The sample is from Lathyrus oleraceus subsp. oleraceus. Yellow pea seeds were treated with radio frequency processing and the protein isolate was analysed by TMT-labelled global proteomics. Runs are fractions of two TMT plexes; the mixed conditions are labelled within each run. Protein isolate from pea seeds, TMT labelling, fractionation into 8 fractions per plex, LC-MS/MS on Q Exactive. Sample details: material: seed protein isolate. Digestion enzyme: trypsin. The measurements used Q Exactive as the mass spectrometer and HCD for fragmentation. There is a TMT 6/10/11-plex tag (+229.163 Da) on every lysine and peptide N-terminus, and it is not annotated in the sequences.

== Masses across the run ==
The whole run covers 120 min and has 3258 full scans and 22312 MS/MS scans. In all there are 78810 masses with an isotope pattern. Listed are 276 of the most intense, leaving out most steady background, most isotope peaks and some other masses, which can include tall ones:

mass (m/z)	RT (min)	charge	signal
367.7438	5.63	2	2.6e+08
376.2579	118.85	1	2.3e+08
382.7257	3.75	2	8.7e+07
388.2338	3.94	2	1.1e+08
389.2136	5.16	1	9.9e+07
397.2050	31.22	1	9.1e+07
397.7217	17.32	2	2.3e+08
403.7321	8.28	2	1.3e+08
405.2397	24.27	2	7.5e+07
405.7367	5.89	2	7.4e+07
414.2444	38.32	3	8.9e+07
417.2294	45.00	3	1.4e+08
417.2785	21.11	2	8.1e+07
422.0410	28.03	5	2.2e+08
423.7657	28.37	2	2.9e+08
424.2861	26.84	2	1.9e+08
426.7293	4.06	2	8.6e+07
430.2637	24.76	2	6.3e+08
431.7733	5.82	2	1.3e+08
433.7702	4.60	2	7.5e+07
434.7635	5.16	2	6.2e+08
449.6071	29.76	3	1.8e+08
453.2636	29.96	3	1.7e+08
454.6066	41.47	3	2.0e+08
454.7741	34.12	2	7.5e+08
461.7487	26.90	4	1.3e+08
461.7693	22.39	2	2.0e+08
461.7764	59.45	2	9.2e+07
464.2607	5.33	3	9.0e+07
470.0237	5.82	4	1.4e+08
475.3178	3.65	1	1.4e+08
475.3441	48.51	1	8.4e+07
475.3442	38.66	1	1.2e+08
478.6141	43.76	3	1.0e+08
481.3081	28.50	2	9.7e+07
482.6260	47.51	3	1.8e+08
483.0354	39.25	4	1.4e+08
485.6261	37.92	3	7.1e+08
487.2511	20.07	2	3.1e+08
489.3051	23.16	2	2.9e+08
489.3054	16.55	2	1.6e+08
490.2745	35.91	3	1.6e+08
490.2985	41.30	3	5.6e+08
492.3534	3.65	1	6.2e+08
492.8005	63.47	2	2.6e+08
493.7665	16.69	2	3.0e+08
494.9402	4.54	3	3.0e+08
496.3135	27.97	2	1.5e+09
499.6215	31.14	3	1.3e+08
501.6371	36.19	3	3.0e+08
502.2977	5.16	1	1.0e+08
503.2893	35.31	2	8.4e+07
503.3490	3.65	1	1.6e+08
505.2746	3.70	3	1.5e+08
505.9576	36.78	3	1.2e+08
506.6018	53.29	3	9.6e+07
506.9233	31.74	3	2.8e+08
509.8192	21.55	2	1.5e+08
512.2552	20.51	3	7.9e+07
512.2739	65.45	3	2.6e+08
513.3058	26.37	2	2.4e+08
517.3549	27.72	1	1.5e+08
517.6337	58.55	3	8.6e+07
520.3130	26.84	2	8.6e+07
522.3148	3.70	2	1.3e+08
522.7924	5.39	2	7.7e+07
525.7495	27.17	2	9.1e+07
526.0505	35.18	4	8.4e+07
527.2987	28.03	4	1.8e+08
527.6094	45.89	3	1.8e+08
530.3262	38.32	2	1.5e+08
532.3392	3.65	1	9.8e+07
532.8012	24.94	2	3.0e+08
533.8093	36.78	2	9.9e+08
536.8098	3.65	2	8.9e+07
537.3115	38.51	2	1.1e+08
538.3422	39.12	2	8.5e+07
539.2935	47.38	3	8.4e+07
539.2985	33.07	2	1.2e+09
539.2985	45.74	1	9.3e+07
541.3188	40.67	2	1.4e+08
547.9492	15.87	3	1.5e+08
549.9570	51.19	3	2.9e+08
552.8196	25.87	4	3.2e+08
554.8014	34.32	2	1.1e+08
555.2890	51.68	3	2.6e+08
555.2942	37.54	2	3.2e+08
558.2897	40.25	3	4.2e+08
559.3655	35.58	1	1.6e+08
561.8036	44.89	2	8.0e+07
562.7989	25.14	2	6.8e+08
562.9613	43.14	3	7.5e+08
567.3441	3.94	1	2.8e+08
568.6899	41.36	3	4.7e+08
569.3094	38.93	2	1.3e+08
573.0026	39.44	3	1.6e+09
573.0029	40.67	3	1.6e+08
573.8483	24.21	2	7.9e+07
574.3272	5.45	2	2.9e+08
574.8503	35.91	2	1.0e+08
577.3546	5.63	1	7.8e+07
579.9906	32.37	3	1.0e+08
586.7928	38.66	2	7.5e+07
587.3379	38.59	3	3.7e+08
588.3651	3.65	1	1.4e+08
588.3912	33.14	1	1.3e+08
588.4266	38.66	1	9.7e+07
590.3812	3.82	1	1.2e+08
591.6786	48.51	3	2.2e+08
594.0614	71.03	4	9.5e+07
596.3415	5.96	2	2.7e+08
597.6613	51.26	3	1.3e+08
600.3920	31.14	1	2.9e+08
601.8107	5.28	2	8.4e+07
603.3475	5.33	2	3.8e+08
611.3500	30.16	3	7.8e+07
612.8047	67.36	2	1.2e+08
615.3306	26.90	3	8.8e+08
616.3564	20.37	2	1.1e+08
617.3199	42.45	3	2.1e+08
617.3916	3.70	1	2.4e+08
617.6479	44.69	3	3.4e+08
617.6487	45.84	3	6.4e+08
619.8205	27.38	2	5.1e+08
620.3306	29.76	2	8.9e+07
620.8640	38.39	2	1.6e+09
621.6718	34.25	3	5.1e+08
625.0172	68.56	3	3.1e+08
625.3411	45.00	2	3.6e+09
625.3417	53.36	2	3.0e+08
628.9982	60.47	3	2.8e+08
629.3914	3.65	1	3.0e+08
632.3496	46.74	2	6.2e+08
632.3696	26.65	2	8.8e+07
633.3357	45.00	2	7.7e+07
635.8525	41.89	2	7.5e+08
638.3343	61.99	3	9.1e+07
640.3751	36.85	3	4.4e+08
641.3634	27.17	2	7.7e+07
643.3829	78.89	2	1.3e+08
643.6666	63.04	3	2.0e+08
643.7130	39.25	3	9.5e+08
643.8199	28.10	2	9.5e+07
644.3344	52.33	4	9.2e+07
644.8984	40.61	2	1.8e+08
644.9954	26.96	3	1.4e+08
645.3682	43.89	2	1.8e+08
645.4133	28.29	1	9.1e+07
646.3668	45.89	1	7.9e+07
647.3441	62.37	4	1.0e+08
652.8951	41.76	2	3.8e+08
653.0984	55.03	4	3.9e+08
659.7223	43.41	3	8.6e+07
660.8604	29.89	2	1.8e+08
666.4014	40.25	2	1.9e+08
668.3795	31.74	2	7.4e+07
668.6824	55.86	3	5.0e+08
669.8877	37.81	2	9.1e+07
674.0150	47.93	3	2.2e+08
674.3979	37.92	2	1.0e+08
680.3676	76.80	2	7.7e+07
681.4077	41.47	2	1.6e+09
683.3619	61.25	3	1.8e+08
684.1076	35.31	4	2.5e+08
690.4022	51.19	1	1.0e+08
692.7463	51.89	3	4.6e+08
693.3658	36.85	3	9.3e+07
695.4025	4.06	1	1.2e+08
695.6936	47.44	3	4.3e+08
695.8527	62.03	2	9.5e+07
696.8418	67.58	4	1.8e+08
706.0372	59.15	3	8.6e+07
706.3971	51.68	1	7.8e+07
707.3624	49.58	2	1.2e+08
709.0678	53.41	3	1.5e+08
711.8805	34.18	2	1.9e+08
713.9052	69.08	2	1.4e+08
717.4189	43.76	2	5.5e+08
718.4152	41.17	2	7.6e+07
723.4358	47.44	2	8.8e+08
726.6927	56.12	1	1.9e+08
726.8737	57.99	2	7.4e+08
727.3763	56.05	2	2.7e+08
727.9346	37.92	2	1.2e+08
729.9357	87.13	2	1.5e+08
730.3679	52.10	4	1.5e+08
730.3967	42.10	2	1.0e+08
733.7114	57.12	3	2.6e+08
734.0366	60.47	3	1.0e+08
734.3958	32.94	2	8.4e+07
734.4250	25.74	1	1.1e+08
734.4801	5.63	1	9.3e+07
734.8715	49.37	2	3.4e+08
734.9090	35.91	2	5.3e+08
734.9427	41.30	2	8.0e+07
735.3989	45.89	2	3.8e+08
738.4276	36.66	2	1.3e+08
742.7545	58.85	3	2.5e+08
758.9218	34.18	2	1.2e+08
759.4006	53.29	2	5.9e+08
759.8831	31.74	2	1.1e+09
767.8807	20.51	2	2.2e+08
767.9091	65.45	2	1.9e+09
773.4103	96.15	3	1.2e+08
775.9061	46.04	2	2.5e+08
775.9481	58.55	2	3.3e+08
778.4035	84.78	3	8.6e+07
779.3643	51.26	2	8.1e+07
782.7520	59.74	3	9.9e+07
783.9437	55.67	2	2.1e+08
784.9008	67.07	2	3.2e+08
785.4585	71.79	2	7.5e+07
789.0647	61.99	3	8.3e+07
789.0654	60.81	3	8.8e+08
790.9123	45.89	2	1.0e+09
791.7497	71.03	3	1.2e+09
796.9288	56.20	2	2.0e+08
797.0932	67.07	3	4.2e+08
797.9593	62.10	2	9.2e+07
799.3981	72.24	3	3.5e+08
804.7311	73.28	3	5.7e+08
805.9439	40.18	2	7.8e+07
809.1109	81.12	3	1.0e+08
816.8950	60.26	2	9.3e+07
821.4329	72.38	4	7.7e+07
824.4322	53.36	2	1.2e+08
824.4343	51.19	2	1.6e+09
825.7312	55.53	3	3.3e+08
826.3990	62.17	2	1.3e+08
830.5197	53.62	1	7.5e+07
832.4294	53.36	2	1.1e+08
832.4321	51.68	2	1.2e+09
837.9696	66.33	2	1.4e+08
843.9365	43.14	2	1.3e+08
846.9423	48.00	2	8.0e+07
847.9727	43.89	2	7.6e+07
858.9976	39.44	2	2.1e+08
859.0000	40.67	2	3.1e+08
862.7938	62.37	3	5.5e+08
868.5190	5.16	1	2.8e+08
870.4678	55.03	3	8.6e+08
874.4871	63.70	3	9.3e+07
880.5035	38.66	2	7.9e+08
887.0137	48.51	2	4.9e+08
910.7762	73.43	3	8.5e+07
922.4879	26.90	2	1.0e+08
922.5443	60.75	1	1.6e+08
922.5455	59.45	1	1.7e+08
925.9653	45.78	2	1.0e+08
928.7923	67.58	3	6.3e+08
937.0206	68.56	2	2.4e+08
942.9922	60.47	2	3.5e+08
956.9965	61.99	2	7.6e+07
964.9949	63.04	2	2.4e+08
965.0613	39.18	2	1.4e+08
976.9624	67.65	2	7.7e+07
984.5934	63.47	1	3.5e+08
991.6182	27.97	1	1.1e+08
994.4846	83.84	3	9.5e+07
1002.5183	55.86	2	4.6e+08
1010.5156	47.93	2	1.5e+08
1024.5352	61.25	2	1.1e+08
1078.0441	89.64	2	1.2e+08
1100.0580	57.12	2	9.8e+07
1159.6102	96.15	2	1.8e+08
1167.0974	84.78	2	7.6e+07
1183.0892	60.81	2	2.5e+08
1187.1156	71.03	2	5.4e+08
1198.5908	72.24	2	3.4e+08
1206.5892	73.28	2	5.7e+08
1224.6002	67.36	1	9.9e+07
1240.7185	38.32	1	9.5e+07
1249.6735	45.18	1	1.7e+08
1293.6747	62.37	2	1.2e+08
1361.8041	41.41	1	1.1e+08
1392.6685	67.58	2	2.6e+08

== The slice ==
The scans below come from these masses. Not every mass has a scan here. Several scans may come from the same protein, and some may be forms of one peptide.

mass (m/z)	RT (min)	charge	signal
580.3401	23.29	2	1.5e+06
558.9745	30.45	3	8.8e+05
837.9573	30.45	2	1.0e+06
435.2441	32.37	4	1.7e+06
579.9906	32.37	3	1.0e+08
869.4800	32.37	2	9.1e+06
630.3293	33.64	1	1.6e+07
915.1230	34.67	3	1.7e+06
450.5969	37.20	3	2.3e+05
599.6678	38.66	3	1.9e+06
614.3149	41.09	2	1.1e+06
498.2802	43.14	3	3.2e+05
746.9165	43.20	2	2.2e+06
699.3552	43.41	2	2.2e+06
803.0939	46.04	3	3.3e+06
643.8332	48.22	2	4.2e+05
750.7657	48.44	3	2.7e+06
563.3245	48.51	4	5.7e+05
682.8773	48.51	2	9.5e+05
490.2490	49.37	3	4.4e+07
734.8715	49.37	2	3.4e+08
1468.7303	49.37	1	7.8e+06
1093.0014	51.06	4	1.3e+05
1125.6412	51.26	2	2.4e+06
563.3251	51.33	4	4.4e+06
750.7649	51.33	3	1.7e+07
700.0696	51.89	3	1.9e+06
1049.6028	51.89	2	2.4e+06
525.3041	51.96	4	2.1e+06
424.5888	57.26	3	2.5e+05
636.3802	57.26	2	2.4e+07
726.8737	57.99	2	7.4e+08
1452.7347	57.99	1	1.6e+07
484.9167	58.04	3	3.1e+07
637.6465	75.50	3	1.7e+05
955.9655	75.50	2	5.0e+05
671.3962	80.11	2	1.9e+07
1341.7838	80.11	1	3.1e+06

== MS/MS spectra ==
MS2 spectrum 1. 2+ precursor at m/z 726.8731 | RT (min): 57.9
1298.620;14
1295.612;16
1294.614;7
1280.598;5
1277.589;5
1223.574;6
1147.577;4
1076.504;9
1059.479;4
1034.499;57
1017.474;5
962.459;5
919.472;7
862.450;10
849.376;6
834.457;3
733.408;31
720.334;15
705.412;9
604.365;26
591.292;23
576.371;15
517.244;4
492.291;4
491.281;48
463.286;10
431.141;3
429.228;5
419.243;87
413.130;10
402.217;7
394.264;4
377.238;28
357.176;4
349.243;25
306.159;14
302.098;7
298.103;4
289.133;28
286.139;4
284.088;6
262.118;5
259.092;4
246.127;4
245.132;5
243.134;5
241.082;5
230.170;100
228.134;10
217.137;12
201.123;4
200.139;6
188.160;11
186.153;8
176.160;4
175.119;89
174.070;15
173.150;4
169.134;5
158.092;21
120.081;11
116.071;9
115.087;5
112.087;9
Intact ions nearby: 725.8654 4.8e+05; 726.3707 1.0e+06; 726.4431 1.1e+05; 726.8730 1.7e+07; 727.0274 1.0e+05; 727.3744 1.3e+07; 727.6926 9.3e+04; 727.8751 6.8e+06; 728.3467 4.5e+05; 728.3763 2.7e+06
Ion assignments:
y1 175.12
y2 306.16
y3 419.24
y5 591.29
y6 720.33
y7 849.38
y8 962.46
y9 1076.50
b1 377.24
b2 491.28
b3 604.37
b4 733.41
b5 862.45
b6 919.47
b7 1034.50
b8 1147.58
y1-NH3 158.09
y2-NH3 289.13
y3-NH3 402.22
y4-NH3 517.24
y9-NH3 1059.48
b7-NH3 1017.47
a1 349.24
a2 463.29
a3 576.37
a4 705.41
a5 834.46
internal-NL-CO 200.14
internal-IM-CO 217.14
internal-NL 228.13
internal-EE-H2O 241.08
internal-LE 243.13
internal-IM 245.13
internal-EE 259.09
internal-EGD-H2O 284.09
internal-GDI 286.14
internal-EGD 302.10
internal-NLE 357.18
internal-EEGD 431.14
R-NH3 immonium 112.09
F immonium 120.08
cleaved tag 230.17
Sequence: FNLEEGDIMR
Certainty: 99%

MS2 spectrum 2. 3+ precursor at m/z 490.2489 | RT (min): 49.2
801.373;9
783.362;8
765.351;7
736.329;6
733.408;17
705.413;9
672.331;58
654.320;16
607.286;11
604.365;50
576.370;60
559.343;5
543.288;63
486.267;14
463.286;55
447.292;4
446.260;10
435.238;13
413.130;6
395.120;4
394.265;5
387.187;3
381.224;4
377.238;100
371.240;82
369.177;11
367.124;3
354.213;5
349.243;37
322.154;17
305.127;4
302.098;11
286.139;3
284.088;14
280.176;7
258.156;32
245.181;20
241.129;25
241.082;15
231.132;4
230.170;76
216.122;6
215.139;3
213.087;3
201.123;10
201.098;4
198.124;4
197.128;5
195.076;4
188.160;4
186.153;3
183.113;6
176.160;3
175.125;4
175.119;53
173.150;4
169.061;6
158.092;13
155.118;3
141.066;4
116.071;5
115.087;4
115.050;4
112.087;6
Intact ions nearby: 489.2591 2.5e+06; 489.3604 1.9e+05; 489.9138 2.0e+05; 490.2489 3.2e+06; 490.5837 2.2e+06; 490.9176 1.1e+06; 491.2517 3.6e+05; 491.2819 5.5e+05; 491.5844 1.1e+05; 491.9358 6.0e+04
Compared with scan 1, the neutral mass is about 15.99 Da heavier. Shared peaks include scan 1's b1, b3, b4 and y1. Shifted by that mass: that scan's y2 to 322.15, y3 to 435.24, y5 to 607.29, y6 to 736.33.
Ion assignments:
y1 175.12
y2 322.15
y3 435.24
y5 607.29
y6 736.33
b1 377.24
b3 604.37
b4 733.41
y1-NH3 158.09
y2-CH4SO 258.16
y2-NH3 305.13
y3-CH4SO 371.24
y4-CH4SO 486.27
y5-CH4SO 543.29
y6-CH4SO 672.33
y7-CH4SO 801.37
a1 349.24
a2 463.29
a3 576.37
a4 705.41
internal-EGD-H2O 284.09
internal-GDI 286.14
internal-EGD 302.10
R-NH3 immonium 112.09
cleaved tag 230.17
Sequence: FNLEEGDIM(ox)R
Certainty: 99%

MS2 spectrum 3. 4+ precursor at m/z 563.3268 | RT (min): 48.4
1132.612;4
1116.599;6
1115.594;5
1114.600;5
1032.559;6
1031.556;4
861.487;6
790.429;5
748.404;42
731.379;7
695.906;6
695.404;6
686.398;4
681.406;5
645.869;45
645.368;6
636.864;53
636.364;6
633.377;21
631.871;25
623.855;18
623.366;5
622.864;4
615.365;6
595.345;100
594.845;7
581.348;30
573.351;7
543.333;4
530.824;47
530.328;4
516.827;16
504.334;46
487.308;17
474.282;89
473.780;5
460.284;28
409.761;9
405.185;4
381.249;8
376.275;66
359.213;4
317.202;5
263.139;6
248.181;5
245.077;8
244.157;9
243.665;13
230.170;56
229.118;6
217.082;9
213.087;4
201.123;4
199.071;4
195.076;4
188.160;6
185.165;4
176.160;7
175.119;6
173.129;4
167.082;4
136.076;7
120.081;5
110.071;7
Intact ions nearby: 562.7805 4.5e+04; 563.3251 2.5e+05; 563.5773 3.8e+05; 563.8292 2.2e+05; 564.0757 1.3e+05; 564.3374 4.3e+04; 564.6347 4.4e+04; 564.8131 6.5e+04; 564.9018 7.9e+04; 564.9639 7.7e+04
Ion assignments:
y1 376.28
y2 504.33
y3 633.38
y4 748.40
y5 861.49
y13^3+ 645.37
b1 317.20
b3^2+ 381.25
b4^2+ 409.76
b5^2+ 474.28
b6^2+ 530.82
b7^2+ 595.35
b8^2+ 645.87
b9^2+ 695.40
y2-NH3 487.31
y2-NH3^2+ 244.16
y3-H2O 615.37
y4-NH3 731.38
b8-H2O^2+ 636.86
b9-H2O^2+ 686.40
internal-TV-CO 173.13
internal-TV 201.12
internal-DE-CO 217.08
internal-LD 229.12
internal-DE 245.08
cleaved tag 230.17
b9^2+ M+1 695.91
Sequence: SSKGELETVLDEQK
Certainty: 99%

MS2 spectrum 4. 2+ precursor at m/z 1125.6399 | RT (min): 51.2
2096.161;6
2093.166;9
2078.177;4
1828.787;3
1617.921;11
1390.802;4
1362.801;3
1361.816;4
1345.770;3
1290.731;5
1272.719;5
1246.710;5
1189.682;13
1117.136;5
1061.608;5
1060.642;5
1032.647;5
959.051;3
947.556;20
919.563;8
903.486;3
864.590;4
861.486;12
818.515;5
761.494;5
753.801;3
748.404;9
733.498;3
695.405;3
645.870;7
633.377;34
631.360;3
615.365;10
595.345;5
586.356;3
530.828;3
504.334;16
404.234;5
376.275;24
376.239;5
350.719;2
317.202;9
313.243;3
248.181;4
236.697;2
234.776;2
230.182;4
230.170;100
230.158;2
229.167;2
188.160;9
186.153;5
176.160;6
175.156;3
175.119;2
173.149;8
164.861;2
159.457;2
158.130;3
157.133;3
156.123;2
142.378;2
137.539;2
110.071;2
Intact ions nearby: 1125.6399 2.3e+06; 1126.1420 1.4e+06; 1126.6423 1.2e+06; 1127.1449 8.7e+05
Same neutral mass as scan 3, at another charge, but 3 min later. Recurring here: scan 3's b7^2+, b8^2+, b9^2+, y1, y2, y3, y4 and y5.
Ion assignments:
y1 376.28
y2 504.33
y3 633.38
y4 748.40
y5 861.49
y7 1061.61
b1 317.20
b2 404.23
b3 761.49
b4 818.52
b5 947.56
b6 1060.64
b7 1189.68
b7^2+ 595.35
b8 1290.73
b8^2+ 645.87
b9^2+ 695.41
b11 1617.92
y3-H2O 615.37
b8-H2O 1272.72
a2 376.24
a3 733.50
a5 919.56
a6 1032.65
precursor-NH3^2+ 1117.14
internal-SKGE 631.36
cleaved tag 230.17
Sequence: SSKGELETVLDEQK
Certainty: 99%

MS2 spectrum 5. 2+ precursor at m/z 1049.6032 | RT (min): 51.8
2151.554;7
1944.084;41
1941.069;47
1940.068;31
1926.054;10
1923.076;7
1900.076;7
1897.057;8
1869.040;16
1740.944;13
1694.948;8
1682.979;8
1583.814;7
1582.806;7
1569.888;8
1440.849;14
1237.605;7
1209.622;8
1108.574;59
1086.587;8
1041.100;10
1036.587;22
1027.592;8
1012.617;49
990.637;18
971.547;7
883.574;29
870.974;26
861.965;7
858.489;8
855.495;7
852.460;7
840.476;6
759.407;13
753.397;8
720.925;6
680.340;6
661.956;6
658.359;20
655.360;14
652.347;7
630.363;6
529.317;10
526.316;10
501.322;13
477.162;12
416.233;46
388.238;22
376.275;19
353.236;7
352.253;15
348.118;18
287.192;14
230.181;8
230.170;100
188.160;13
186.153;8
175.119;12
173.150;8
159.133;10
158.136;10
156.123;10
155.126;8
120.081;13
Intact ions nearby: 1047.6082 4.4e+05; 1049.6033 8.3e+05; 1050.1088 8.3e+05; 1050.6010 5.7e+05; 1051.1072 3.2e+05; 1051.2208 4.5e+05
Ion assignments:
y1 376.28
y4 1012.62
y8 1440.85
y8^2+ 720.93
y9 1569.89
y10 1682.98
b1 287.19
b2 416.23
b3 529.32
b4 658.36
b5 759.41
b8 1086.59
b9 1237.61
b11^2+ 861.97
a2 388.24
a3 501.32
a4 630.36
a9 1209.62
cleaved tag 230.17
Sequence: GELETVLDEQKK with a sodium ion in place of a proton (+21.982 Da); the site is not settled
Certainty: 90%

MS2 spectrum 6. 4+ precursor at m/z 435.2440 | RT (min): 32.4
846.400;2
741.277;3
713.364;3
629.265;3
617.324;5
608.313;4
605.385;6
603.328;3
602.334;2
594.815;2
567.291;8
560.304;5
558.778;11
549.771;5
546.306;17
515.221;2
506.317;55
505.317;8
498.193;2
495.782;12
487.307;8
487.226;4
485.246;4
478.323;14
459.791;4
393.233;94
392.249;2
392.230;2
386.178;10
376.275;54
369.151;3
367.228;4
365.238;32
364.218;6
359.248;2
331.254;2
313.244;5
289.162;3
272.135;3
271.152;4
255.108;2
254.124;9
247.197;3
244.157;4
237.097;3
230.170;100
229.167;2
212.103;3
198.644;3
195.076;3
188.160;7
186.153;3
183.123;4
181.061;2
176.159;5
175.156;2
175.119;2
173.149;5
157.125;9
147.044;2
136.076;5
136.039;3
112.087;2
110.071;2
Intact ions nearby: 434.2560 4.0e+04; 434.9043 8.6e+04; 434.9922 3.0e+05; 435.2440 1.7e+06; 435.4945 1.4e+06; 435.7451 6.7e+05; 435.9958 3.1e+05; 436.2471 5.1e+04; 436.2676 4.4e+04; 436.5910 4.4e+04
Ion assignments:
y1 376.28
y2 505.32
y7^2+ 567.29
b1 393.23
b2 506.32
b3 605.39
b6^2+ 495.78
b7^2+ 560.30
b8^2+ 617.32
y1-NH3 359.25
y2-H2O 487.31
y2-H2O^2+ 244.16
y3-NH3 602.33
y5-NH3 846.40
y7-NH3^2+ 558.78
b8-H2O^2+ 608.31
a1 365.24
a2 478.32
internal-NR 271.15
internal-RD 272.14
internal-NRD 386.18
internal-VNRD 485.25
internal-NRDE 515.22
R-NH3 immonium 112.09
Y immonium 136.08
cleaved tag 230.17
Sequence: YLVNRDENEK
Certainty: 99%

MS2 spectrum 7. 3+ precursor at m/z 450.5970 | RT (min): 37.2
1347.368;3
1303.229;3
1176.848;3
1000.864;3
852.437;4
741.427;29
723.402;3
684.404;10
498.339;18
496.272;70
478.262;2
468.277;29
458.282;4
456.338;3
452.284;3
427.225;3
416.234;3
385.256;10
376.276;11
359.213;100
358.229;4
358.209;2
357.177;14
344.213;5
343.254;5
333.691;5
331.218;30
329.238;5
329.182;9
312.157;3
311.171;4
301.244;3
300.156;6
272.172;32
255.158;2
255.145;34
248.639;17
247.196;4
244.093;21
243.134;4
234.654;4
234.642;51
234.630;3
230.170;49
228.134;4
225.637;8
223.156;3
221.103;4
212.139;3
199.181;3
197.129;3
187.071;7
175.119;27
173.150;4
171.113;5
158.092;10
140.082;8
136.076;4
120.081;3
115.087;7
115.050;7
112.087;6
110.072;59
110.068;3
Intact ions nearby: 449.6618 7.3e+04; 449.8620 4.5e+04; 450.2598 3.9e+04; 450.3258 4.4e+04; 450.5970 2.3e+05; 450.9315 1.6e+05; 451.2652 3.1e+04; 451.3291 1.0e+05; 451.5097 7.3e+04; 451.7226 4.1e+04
Ion assignments:
y1 175.12
y2 272.17
y3 385.26
y4 498.34
y6 684.40
y7 741.43
b1 359.21
b2 496.27
b2^2+ 248.64
b4^2+ 333.69
b5 723.40
b6 852.44
y1-NH3 158.09
y2-NH3 255.15
b2-H2O 478.26
a1 331.22
a2 468.28
internal-GG 115.05
internal-LG 171.11
internal-GE 187.07
internal-LGG 228.13
internal-EI 243.13
internal-GGE 244.09
internal-GEI 300.16
internal-LGGE 357.18
H immonium 110.07
R-NH3 immonium 112.09
cleaved tag 230.17
Sequence: EHLGGEIIPR
Certainty: 99%

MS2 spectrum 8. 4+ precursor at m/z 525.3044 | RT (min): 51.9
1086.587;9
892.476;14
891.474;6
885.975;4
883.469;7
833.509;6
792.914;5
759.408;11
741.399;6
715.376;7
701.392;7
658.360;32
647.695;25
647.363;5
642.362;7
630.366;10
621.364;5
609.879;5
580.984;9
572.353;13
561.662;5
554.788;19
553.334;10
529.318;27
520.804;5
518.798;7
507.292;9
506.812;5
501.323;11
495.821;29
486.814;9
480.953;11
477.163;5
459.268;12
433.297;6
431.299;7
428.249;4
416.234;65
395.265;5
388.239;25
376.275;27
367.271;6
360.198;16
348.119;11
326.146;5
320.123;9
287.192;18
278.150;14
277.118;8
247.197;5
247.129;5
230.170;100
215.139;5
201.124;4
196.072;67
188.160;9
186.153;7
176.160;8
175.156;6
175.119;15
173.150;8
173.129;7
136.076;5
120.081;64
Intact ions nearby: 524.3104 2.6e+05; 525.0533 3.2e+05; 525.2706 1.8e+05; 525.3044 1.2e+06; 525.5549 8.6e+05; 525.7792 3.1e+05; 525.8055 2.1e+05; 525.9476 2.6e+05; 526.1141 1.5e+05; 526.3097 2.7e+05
Ion assignments: -
Sequence: unassigned

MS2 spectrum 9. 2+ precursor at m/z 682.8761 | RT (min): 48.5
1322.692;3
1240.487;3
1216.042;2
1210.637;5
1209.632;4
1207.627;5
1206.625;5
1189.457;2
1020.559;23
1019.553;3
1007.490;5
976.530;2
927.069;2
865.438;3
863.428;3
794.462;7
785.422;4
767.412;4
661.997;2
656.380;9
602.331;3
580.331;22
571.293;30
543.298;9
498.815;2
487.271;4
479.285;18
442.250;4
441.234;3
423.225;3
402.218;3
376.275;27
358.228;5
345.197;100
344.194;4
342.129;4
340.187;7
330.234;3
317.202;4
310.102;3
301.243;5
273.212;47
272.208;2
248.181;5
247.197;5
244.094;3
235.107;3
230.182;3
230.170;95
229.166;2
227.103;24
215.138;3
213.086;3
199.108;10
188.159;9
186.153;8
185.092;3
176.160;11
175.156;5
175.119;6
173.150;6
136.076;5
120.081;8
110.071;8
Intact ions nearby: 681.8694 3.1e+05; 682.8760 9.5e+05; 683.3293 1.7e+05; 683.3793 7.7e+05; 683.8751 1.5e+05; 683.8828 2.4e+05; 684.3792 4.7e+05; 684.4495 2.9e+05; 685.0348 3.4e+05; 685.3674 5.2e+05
Ion assignments:
y1 376.28
y2 479.29
y3 580.33
y5 794.46
y7 1020.56
b1 345.20
b2 442.25
b3 571.29
b5 785.42
b5-H2O 767.41
a1 317.20
a3 543.30
internal-PEL 340.19
internal-PELT 441.23
cleaved tag 230.17
Sequence: DPELTTCK
Certainty: 99%

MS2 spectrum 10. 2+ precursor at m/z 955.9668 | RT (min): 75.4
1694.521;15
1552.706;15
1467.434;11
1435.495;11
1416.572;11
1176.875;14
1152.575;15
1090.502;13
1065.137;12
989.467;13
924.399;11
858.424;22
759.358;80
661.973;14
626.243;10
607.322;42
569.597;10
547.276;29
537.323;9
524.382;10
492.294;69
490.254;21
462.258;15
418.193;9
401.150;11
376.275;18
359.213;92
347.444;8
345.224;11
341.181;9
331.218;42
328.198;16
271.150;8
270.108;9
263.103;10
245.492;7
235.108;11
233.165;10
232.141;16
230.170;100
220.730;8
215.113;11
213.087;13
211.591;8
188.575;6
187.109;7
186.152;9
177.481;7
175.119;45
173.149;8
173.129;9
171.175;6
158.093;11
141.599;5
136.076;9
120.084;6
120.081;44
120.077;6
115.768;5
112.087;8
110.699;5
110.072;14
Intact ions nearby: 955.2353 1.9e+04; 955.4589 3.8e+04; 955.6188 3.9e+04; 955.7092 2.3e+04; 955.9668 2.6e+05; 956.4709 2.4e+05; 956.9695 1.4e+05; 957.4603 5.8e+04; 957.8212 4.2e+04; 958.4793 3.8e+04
Ion assignments:
y1 175.12
y2 232.14
y3 345.22
y4 492.29
y5 607.32
y10 1152.58
y14 1552.71
b1 359.21
b2 490.25
b3 547.28
b5 759.36
b6 858.42
b7 989.47
b8 1090.50
y1-NH3 158.09
y2-NH3 215.11
y3-NH3 328.20
a1 331.22
a2 462.26
internal-PD 213.09
internal-DF-CO 235.11
internal-DF 263.10
internal-GPD 270.11
internal-MGPD 401.15
R-NH3 immonium 112.09
F immonium 120.08
cleaved tag 230.17
Sequence: EMGPDVMTVDDFLGR
Certainty: 99%

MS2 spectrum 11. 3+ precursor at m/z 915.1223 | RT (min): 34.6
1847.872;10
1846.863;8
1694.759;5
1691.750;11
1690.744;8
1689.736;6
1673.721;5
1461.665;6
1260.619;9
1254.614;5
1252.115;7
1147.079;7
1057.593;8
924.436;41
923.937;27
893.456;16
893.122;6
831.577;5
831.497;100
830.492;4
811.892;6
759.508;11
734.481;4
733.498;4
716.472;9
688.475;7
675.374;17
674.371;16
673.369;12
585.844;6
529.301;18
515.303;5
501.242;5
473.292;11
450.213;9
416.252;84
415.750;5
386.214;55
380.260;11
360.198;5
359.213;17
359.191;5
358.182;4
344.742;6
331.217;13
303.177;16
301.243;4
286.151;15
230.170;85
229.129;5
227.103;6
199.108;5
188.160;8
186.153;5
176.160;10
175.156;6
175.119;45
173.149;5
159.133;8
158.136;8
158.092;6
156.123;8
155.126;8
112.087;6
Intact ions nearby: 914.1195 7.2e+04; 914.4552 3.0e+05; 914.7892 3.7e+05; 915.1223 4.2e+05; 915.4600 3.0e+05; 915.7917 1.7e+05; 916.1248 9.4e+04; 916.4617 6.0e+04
Ion assignments:
y1 175.12
y2 303.18
y3 450.21
b1 359.21
b2 716.47
b3 831.50
b3^2+ 416.25
b5 1057.59
b5^2+ 529.30
b6^2+ 585.84
y1-NH3 158.09
y2-NH3 286.15
y3-CH4SO 386.21
y4-CH4SO 501.24
a1 331.22
a2 688.48
R-NH3 immonium 112.09
cleaved tag 230.17
Sequence: EKDPELTTCKDQCDM(ox)QR
Certainty: 90%

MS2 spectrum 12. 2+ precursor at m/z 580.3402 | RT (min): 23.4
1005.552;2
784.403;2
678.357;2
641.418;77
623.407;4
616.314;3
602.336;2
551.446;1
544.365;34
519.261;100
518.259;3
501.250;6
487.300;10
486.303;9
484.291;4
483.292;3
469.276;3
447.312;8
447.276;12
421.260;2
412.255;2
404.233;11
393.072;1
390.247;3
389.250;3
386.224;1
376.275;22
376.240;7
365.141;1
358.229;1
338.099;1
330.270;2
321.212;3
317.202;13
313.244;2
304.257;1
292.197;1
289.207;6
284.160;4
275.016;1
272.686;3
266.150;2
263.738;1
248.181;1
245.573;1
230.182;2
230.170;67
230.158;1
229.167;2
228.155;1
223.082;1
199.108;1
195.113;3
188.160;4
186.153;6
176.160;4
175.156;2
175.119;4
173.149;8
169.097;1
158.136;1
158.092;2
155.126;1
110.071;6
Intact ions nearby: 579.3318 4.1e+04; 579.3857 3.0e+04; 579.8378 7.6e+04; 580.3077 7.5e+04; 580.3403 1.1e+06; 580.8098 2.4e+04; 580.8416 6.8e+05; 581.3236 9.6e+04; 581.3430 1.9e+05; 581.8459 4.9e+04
Ion assignments:
y1 376.28
y2 447.31
y3 544.37
y4 641.42
y4^2+ 321.21
b1 317.20
b2 404.23
b3 519.26
b4 616.31
b6 784.40
y4-H2O 623.41
b2-H2O 386.22
b3-H2O 501.25
a1 289.21
a2 376.24
internal-PA 169.10
internal-PP 195.11
internal-PPA 266.15
cleaved tag 230.17
Sequence: SSDPPAK
Certainty: 99%

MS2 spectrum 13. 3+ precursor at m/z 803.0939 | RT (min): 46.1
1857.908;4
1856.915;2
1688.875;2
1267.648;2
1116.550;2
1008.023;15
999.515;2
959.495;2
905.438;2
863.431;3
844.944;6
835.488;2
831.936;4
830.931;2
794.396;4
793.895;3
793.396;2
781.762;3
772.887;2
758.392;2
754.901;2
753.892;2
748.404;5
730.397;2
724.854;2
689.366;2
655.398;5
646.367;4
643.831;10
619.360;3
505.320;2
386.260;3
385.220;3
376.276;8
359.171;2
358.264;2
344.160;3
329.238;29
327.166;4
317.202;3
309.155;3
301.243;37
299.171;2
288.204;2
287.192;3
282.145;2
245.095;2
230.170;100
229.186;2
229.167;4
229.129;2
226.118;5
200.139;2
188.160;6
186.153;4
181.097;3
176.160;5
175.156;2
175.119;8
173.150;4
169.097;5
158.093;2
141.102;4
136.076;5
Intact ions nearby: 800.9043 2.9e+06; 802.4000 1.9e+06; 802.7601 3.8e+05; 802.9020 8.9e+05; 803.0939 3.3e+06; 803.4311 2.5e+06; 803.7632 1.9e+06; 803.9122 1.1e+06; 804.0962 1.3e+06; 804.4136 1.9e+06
Ion assignments:
y1 376.28
y2 505.32
y3 619.36
y4 748.40
y5 863.43
y10^2+ 754.90
b1 329.24
b5 655.40
y1-H2O 358.26
y4-H2O 730.40
y7-NH3 1116.55
y12-CH4SO 1688.88
b7-CH4SO 835.49
a1 301.24
precursor-CH4SO^3+ 781.76
internal-PAG 226.12
internal-PAGT 327.17
Y immonium 136.08
cleaved tag 230.17
Sequence: VPAGTPM(ox)YLVNRDENEK
Certainty: 99%

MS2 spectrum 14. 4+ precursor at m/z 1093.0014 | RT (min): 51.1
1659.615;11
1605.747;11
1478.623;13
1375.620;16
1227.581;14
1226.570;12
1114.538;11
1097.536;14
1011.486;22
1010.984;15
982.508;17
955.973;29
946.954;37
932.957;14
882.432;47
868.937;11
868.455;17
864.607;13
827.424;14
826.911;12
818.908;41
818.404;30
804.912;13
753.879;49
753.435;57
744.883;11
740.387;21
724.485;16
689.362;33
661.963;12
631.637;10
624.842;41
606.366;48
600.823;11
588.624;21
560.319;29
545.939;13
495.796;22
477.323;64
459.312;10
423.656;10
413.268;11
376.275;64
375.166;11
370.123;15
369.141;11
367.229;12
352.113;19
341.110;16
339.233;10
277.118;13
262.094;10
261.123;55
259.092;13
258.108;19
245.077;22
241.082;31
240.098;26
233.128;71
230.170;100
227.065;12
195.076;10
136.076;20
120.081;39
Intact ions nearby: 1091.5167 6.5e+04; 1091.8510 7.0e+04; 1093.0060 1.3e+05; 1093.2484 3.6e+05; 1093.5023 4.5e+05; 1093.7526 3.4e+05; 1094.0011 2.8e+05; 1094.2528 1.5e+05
Ion assignments:
y1 376.28
y2 477.32
y3 606.37
y4 753.44
y5 868.46
y6 982.51
y7 1097.54
y8 1226.57
b1 367.23
b2 724.49
b4^2+ 495.80
b5^2+ 560.32
b6^2+ 624.84
b7^2+ 689.36
b8^2+ 753.88
b9^2+ 818.40
b9^3+ 545.94
b10^2+ 882.43
b10^3+ 588.62
b11^2+ 946.95
b11^3+ 631.64
b12^2+ 1010.98
y2-H2O 459.31
b8-H2O^2+ 744.88
a1 339.23
internal-ED-H2O 227.07
internal-PY-CO 233.13
internal-EQ-H2O 240.10
internal-EE-H2O 241.08
internal-ED 245.08
internal-EQ 258.11
internal-EE 259.09
internal-PY 261.12
internal-FE 277.12
internal-NPY 375.17
F immonium 120.08
Y immonium 136.08
cleaved tag 230.17
b9^2+ M+1 818.91
b12^2+ M+1 1011.49
y8 M+1 1227.58
Sequence: HKEHEEEEEQEQEEDENPYVFEDNDFETK
Certainty: 98%

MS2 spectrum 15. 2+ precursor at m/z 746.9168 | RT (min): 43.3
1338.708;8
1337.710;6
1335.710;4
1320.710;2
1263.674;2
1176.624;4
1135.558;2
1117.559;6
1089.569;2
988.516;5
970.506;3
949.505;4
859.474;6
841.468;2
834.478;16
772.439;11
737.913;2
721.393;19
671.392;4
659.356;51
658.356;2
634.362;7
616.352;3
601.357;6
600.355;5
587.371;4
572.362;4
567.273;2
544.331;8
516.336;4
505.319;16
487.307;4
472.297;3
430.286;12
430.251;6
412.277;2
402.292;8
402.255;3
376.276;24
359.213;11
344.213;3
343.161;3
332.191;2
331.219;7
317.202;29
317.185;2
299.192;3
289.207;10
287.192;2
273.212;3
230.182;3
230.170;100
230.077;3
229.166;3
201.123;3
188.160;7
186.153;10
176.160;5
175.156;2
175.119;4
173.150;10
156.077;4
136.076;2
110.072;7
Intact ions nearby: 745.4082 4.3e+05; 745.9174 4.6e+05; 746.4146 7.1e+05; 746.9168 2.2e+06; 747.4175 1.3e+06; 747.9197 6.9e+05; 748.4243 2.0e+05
Ion assignments:
y1 376.28
y2 505.32
y3 634.36
y4 721.39
y5 834.48
y6 949.51
y8 1176.62
b1 317.20
b2 430.29
b3 544.33
b4 659.36
b5 772.44
b6 859.47
b7 988.52
b8 1117.56
y2-H2O 487.31
y3-H2O 616.35
b2-H2O 412.28
b6-H2O 841.47
b7-H2O 970.51
a1 289.21
a2 402.29
a3 516.34
a8 1089.57
precursor-H2O^2+ 737.91
internal-IS 201.12
internal-ND 230.08
internal-LND 343.16
cleaved tag 230.17
Sequence: SLNDISEEK
Certainty: 99%

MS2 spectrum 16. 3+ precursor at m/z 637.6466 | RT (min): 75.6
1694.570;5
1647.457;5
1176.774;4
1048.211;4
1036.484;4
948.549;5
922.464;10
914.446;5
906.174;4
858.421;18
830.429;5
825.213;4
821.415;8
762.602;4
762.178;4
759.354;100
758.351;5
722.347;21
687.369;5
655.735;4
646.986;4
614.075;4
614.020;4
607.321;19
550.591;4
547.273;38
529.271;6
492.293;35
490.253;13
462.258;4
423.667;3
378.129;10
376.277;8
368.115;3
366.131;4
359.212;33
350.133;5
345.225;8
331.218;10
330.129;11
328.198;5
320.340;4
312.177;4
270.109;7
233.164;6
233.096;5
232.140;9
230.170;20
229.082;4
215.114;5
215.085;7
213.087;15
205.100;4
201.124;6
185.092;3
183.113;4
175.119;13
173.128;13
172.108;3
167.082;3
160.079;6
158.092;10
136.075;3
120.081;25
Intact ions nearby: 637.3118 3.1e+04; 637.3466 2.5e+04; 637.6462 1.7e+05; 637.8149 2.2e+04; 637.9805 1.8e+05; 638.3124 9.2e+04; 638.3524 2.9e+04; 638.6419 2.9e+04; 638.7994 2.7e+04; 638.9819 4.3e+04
The same neutral mass as scan 10, at another charge and at about the same time. The peaks in common include that scan's b3, b5, b6, y1, y2, y3, y4 and y5.
Ion assignments:
y1 175.12
y2 232.14
y3 345.23
y4 492.29
y5 607.32
y6 722.35
y7 821.42
y8 922.46
b1 359.21
b2 490.25
b3 547.27
b5 759.35
b6 858.42
y1-NH3 158.09
y2-NH3 215.11
y3-NH3 328.20
y9-NH3 1036.48
a1 331.22
a2 462.26
a6 830.43
internal-TV-CO 173.13
internal-TV-H2O 183.11
internal-PD-CO 185.09
internal-TV 201.12
internal-MT-CO 205.10
internal-PD 213.09
internal-MT-H2O 215.09
internal-MT 233.10
internal-GPD 270.11
internal-VDD 330.13
internal-DDF 378.13
F immonium 120.08
cleaved tag 230.17
Sequence: EMGPDVMTVDDFLGR
Certainty: 99%

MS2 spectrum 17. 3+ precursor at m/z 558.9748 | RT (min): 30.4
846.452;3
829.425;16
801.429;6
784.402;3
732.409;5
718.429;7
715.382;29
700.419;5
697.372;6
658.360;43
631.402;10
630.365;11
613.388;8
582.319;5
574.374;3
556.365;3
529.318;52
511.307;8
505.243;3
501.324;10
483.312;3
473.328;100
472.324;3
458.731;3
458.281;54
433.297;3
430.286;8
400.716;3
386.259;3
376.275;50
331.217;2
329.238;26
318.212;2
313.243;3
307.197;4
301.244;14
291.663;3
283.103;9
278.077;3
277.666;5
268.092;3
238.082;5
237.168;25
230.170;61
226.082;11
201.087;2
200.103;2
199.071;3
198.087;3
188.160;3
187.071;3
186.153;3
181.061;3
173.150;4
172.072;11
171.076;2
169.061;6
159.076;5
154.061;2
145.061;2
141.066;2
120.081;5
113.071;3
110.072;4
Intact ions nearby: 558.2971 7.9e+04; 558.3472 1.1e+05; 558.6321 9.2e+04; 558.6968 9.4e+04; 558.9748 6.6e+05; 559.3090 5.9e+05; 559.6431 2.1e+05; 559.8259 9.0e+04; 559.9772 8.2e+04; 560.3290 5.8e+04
Ion assignments:
y1 376.28
y2 473.33
y2^2+ 237.17
y3 574.37
y4 631.40
y5 718.43
b1 329.24
b2 458.28
b3 529.32
b4 658.36
b5 715.38
b6 829.43
y3-H2O 556.37
y4-H2O 613.39
y4-H2O^2+ 307.20
y5-H2O 700.42
b3-H2O 511.31
b5-H2O 697.37
a1 301.24
a2 430.29
a3 501.32
a4 630.37
a6 801.43
internal-GT-H2O 141.07
internal-SG 145.06
internal-GT 159.08
internal-EG-H2O 169.06
internal-GN 172.07
internal-EG 187.07
internal-EA 201.09
cleaved tag 230.17
Sequence: VEAEGNQSGTPK
Certainty: 99%

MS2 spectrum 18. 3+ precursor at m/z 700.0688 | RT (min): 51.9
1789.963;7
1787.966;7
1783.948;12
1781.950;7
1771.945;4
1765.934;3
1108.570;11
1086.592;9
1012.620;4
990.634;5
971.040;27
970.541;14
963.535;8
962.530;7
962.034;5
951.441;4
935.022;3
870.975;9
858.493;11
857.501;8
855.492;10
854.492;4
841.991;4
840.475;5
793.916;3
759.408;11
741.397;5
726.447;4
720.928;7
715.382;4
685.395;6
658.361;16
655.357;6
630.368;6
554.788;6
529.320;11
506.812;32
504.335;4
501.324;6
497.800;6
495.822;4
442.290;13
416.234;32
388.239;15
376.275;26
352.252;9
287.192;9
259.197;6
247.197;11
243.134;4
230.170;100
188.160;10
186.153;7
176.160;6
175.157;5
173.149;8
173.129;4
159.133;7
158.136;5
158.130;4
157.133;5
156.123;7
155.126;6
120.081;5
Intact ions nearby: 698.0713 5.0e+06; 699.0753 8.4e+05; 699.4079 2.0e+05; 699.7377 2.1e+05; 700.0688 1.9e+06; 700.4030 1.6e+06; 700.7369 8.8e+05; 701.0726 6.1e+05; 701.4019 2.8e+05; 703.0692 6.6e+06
Same neutral mass as scan 5, in a different charge state and at about the same time. A modification may sit on another residue here, which would move the fragments between the two sites. Recurring here: that scan's b1, b2, b3, b4, b5, y1 and y8^2+.
Ion assignments:
y1 376.28
y4 990.63
y4^2+ 495.82
y8^2+ 720.93
y10^2+ 841.99
b1 287.19
b2 416.23
b3 529.32
b4 658.36
b5 759.41
b8 1108.57
b5-H2O 741.40
a1 259.20
a2 388.24
a3 501.32
a4 630.37
cleaved tag 230.17
Sequence: GELETVLDEQKK plus a sodium ion in place of a proton (+21.982 Da), site not determined
Certainty: 90%

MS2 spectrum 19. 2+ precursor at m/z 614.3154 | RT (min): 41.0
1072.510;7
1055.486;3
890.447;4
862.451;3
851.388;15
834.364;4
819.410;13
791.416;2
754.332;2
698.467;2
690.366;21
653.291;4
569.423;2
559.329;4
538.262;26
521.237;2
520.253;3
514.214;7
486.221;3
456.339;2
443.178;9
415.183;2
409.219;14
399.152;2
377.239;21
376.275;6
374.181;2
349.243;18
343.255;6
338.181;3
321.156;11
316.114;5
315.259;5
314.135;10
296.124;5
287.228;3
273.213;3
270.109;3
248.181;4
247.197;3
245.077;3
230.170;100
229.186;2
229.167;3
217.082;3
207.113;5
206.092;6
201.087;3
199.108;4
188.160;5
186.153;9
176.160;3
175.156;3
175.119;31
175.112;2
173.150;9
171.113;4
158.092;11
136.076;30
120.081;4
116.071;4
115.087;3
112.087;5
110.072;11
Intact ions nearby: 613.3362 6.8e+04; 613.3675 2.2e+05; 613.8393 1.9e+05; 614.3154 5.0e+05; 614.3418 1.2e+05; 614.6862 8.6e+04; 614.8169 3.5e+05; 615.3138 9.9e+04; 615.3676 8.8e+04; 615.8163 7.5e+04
Ion assignments:
y1 175.12
y2 338.18
y3 409.22
y4 538.26
y5 653.29
y6 754.33
y7 851.39
b1 377.24
b4 690.37
b5 819.41
b6 890.45
y1-NH3 158.09
y2-NH3 321.16
y4-H2O 520.25
y4-NH3 521.24
y7-NH3 834.36
a1 349.24
a5 791.42
a6 862.45
internal-PT-CO 171.11
internal-PT 199.11
internal-EA 201.09
internal-TD 217.08
internal-DE 245.08
internal-PTD-H2O 296.12
internal-PTD 314.14
internal-DEA 316.11
internal-PTDE 443.18
internal-PTDEA 514.21
R-NH3 immonium 112.09
F immonium 120.08
Y immonium 136.08
cleaved tag 230.17
Sequence: FPTDEAYR
Certainty: 99%

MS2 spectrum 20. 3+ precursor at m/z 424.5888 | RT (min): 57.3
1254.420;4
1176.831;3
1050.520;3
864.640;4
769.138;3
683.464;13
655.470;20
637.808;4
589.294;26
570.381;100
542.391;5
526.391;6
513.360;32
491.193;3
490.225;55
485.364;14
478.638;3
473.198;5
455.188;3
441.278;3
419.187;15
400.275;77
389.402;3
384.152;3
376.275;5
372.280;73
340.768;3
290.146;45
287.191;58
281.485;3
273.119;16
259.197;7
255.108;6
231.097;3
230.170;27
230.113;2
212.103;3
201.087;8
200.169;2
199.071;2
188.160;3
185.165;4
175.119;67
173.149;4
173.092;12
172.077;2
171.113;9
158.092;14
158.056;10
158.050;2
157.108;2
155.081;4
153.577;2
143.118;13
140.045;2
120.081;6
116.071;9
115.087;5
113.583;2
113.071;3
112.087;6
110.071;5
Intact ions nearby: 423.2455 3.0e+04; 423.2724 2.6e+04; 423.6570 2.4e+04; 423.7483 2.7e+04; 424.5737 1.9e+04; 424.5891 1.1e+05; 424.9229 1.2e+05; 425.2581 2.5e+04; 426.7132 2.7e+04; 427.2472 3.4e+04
Ion assignments:
y1 175.12
y2 290.15
y3 419.19
y4 490.23
y5 589.29
b1 287.19
b2 400.28
b3 513.36
b4 570.38
b5 683.46
y1-H2O 157.11
y1-NH3 158.09
y2-NH3 273.12
y4-NH3 473.20
a1 259.20
a2 372.28
a3 485.36
a5 655.47
internal-IG-CO 143.12
internal-IG 171.11
internal-AE-CO 173.09
internal-AE 201.09
R-NH3 immonium 112.09
cleaved tag 230.17
Sequence: GIIGLVAEDR
Certainty: 99%

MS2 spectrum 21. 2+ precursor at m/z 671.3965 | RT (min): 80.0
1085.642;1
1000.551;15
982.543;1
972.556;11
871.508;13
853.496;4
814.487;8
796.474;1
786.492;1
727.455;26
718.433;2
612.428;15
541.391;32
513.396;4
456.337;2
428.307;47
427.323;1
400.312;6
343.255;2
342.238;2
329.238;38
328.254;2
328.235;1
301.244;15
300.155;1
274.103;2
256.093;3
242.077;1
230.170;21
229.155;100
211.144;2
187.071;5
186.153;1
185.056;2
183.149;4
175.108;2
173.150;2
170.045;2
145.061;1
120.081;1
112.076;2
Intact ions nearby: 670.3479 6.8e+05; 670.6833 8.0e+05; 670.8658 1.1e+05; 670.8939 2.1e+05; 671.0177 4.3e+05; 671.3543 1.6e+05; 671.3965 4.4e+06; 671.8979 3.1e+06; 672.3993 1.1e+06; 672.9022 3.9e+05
Ion assignments:
y2 229.16
y3 342.24
b1 329.24
b2 428.31
b3 541.39
b4 612.43
b5 727.46
b6 814.49
b7 871.51
b8 1000.55
y2-H2O 211.14
b6-H2O 796.47
b7-H2O 853.50
b8-H2O 982.54
a1 301.24
a2 400.31
a3 513.40
a6 786.49
a8 972.56
internal-SG 145.06
internal-AD 187.07
internal-ADS-H2O 256.09
internal-ADS 274.10
internal-IAD 300.16
cleaved tag 230.17
Sequence: VVIADSGELPL
Certainty: 99%

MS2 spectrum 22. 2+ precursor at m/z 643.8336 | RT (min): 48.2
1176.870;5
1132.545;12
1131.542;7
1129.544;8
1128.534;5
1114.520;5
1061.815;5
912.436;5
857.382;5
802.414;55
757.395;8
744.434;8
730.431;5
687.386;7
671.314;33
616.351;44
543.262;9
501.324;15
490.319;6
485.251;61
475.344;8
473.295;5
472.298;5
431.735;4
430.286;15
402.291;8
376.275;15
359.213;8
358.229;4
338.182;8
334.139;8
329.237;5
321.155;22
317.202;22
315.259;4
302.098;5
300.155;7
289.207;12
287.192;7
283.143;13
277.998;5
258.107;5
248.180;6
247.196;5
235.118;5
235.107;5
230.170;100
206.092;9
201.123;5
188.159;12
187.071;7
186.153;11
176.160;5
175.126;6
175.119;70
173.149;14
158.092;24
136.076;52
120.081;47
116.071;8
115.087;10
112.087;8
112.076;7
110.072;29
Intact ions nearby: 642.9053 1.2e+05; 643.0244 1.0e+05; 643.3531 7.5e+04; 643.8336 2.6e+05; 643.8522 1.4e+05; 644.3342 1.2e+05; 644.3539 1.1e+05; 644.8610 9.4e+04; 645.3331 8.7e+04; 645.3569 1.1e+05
Ion assignments:
y1 175.12
y2 338.18
y3 485.25
y5 671.31
y7 857.38
b1 317.20
b2 430.29
b3 501.32
b4 616.35
b5 687.39
b6 802.41
y1-NH3 158.09
y2-NH3 321.16
a1 289.21
a2 402.29
internal-AD 187.07
internal-ADA 258.11
internal-LAD 300.16
internal-DAD 302.10
internal-ADF 334.14
R-NH3 immonium 112.09
F immonium 120.08
Y immonium 136.08
cleaved tag 230.17
Sequence: SLADADFYR
Certainty: 99%

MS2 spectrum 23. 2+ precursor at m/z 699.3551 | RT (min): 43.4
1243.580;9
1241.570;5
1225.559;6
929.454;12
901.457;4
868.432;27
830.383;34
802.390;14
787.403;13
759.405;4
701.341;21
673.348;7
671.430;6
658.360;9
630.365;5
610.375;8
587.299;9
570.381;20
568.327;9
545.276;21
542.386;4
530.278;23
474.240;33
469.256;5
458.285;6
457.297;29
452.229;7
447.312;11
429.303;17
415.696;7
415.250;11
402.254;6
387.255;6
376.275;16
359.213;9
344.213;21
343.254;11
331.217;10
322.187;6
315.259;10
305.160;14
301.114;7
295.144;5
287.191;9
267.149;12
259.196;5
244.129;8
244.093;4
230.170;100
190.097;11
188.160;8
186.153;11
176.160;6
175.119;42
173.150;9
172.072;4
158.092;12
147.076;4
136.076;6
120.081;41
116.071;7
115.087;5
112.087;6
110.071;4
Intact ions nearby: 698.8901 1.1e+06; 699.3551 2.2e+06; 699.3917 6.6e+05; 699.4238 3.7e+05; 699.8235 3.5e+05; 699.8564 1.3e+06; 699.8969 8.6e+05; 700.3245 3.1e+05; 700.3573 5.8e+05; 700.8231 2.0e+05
Ion assignments:
y1 175.12
y2 322.19
y3 469.26
y4 568.33
y7 868.43
b1 287.19
b2 415.25
b3 530.28
b4 587.30
b5 701.34
b6 830.38
b7 929.45
y1-NH3 158.09
y2-NH3 305.16
y3-NH3 452.23
a1 259.20
a2 387.26
a5 673.35
a6 802.39
a7 901.46
internal-QDG 301.11
R-NH3 immonium 112.09
F immonium 120.08
cleaved tag 230.17
Sequence: GQDGNEVFFR
Certainty: 99%

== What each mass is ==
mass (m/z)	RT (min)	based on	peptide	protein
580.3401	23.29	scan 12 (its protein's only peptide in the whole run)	SSDPPAK	Acetyltransferase component of pyruvate dehydrogenase complex (A0A9D5AXP6) (rests on one peptide)
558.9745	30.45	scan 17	VEAEGNQSGTPK	Peptidyl-prolyl cis-trans isomerase (A0A9D4WVJ0)
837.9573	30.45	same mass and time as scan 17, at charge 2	VEAEGNQSGTPK	Peptidyl-prolyl cis-trans isomerase (A0A9D4WVJ0)
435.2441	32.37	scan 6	YLVNRDENEK	p54
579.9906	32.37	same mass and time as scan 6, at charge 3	YLVNRDENEK	p54
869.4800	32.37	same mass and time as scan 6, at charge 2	YLVNRDENEK	p54
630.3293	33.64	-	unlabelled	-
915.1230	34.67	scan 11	EKDPELTTCKDQCDM(ox)QR	p54
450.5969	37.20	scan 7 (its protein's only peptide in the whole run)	EHLGGEIIPR	DNA damage-binding protein 1 (A0A9D4VKK3) (rests on one peptide)
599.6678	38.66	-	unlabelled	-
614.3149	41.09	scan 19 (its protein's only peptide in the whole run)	FPTDEAYR	Protein cypro4 (A0A9D4VMZ6) (rests on one peptide)
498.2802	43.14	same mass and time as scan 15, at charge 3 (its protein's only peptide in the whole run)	SLNDISEEK	inositol-1,3,4-trisphosphate 5/6-kinase (A0A9D4XB81) (rests on one peptide)
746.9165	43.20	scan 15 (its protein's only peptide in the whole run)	SLNDISEEK	inositol-1,3,4-trisphosphate 5/6-kinase (A0A9D4XB81) (rests on one peptide)
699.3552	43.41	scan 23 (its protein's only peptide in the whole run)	GQDGNEVFFR	Small ubiquitin- modifier 1 (A0A9D5AKP3) (rests on one peptide)
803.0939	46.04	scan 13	VPAGTPM(ox)YLVNRDENEK	p54
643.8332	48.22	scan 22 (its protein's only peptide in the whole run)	SLADADFYR	Band 7 domain-containing protein (A0A9D4VQ17) (rests on one peptide)
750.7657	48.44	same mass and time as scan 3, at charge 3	SSKGELETVLDEQK	p54
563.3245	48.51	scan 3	SSKGELETVLDEQK	p54
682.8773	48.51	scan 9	DPELTTCK	p54
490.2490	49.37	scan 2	FNLEEGDIM(ox)R	p54
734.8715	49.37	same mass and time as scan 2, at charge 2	FNLEEGDIM(ox)R	p54
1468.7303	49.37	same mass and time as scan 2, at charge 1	FNLEEGDIM(ox)R	p54
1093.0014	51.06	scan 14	HKEHEEEEEQEQEEDENPYVFEDNDFETK	p54
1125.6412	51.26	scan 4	SSKGELETVLDEQK	p54
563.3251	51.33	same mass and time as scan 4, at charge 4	SSKGELETVLDEQK	p54
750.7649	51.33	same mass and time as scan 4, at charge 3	SSKGELETVLDEQK	p54
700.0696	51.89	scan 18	GELETVLDEQKK, carrying a sodium ion in place of a proton (+21.982 Da) at an undetermined site	p54
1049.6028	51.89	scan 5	GELETVLDEQKK + a sodium ion in place of a proton (+21.982 Da) (site open)	p54
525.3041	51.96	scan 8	unlabelled	-
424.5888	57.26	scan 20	GIIGLVAEDR	p54
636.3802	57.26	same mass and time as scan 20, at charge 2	GIIGLVAEDR	p54
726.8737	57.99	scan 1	FNLEEGDIMR	p54
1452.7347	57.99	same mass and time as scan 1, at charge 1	FNLEEGDIMR	p54
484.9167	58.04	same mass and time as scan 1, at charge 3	FNLEEGDIMR	p54
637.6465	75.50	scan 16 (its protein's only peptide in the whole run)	EMGPDVMTVDDFLGR	Homoserine dehydrogenase (A0A9D4WQ07) (rests on one peptide)
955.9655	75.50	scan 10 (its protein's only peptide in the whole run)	EMGPDVMTVDDFLGR	Homoserine dehydrogenase (A0A9D4WQ07) (rests on one peptide)
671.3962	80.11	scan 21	VVIADSGELPL	Peptidyl-prolyl cis-trans isomerase (A0A9D4WVJ0)
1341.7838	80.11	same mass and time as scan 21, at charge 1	VVIADSGELPL	Peptidyl-prolyl cis-trans isomerase (A0A9D4WVJ0)

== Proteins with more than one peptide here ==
- Scans 1, 2, 3, 4, 5, 6, 9, 11, 13, 14, 18 and 20: 9 peptides of p54 protein (p54, O49927). These scans cover residues 30-46, 73-101, 159-168, 172-198 and 246-260 of its 483 residues.
- Scans 17 and 21: 2 peptides of Peptidyl-prolyl cis-trans isomerase (KIW84_054515, A0A9D4WVJ0). These scans cover residues 203-214 and 217-227 of its 227 residues.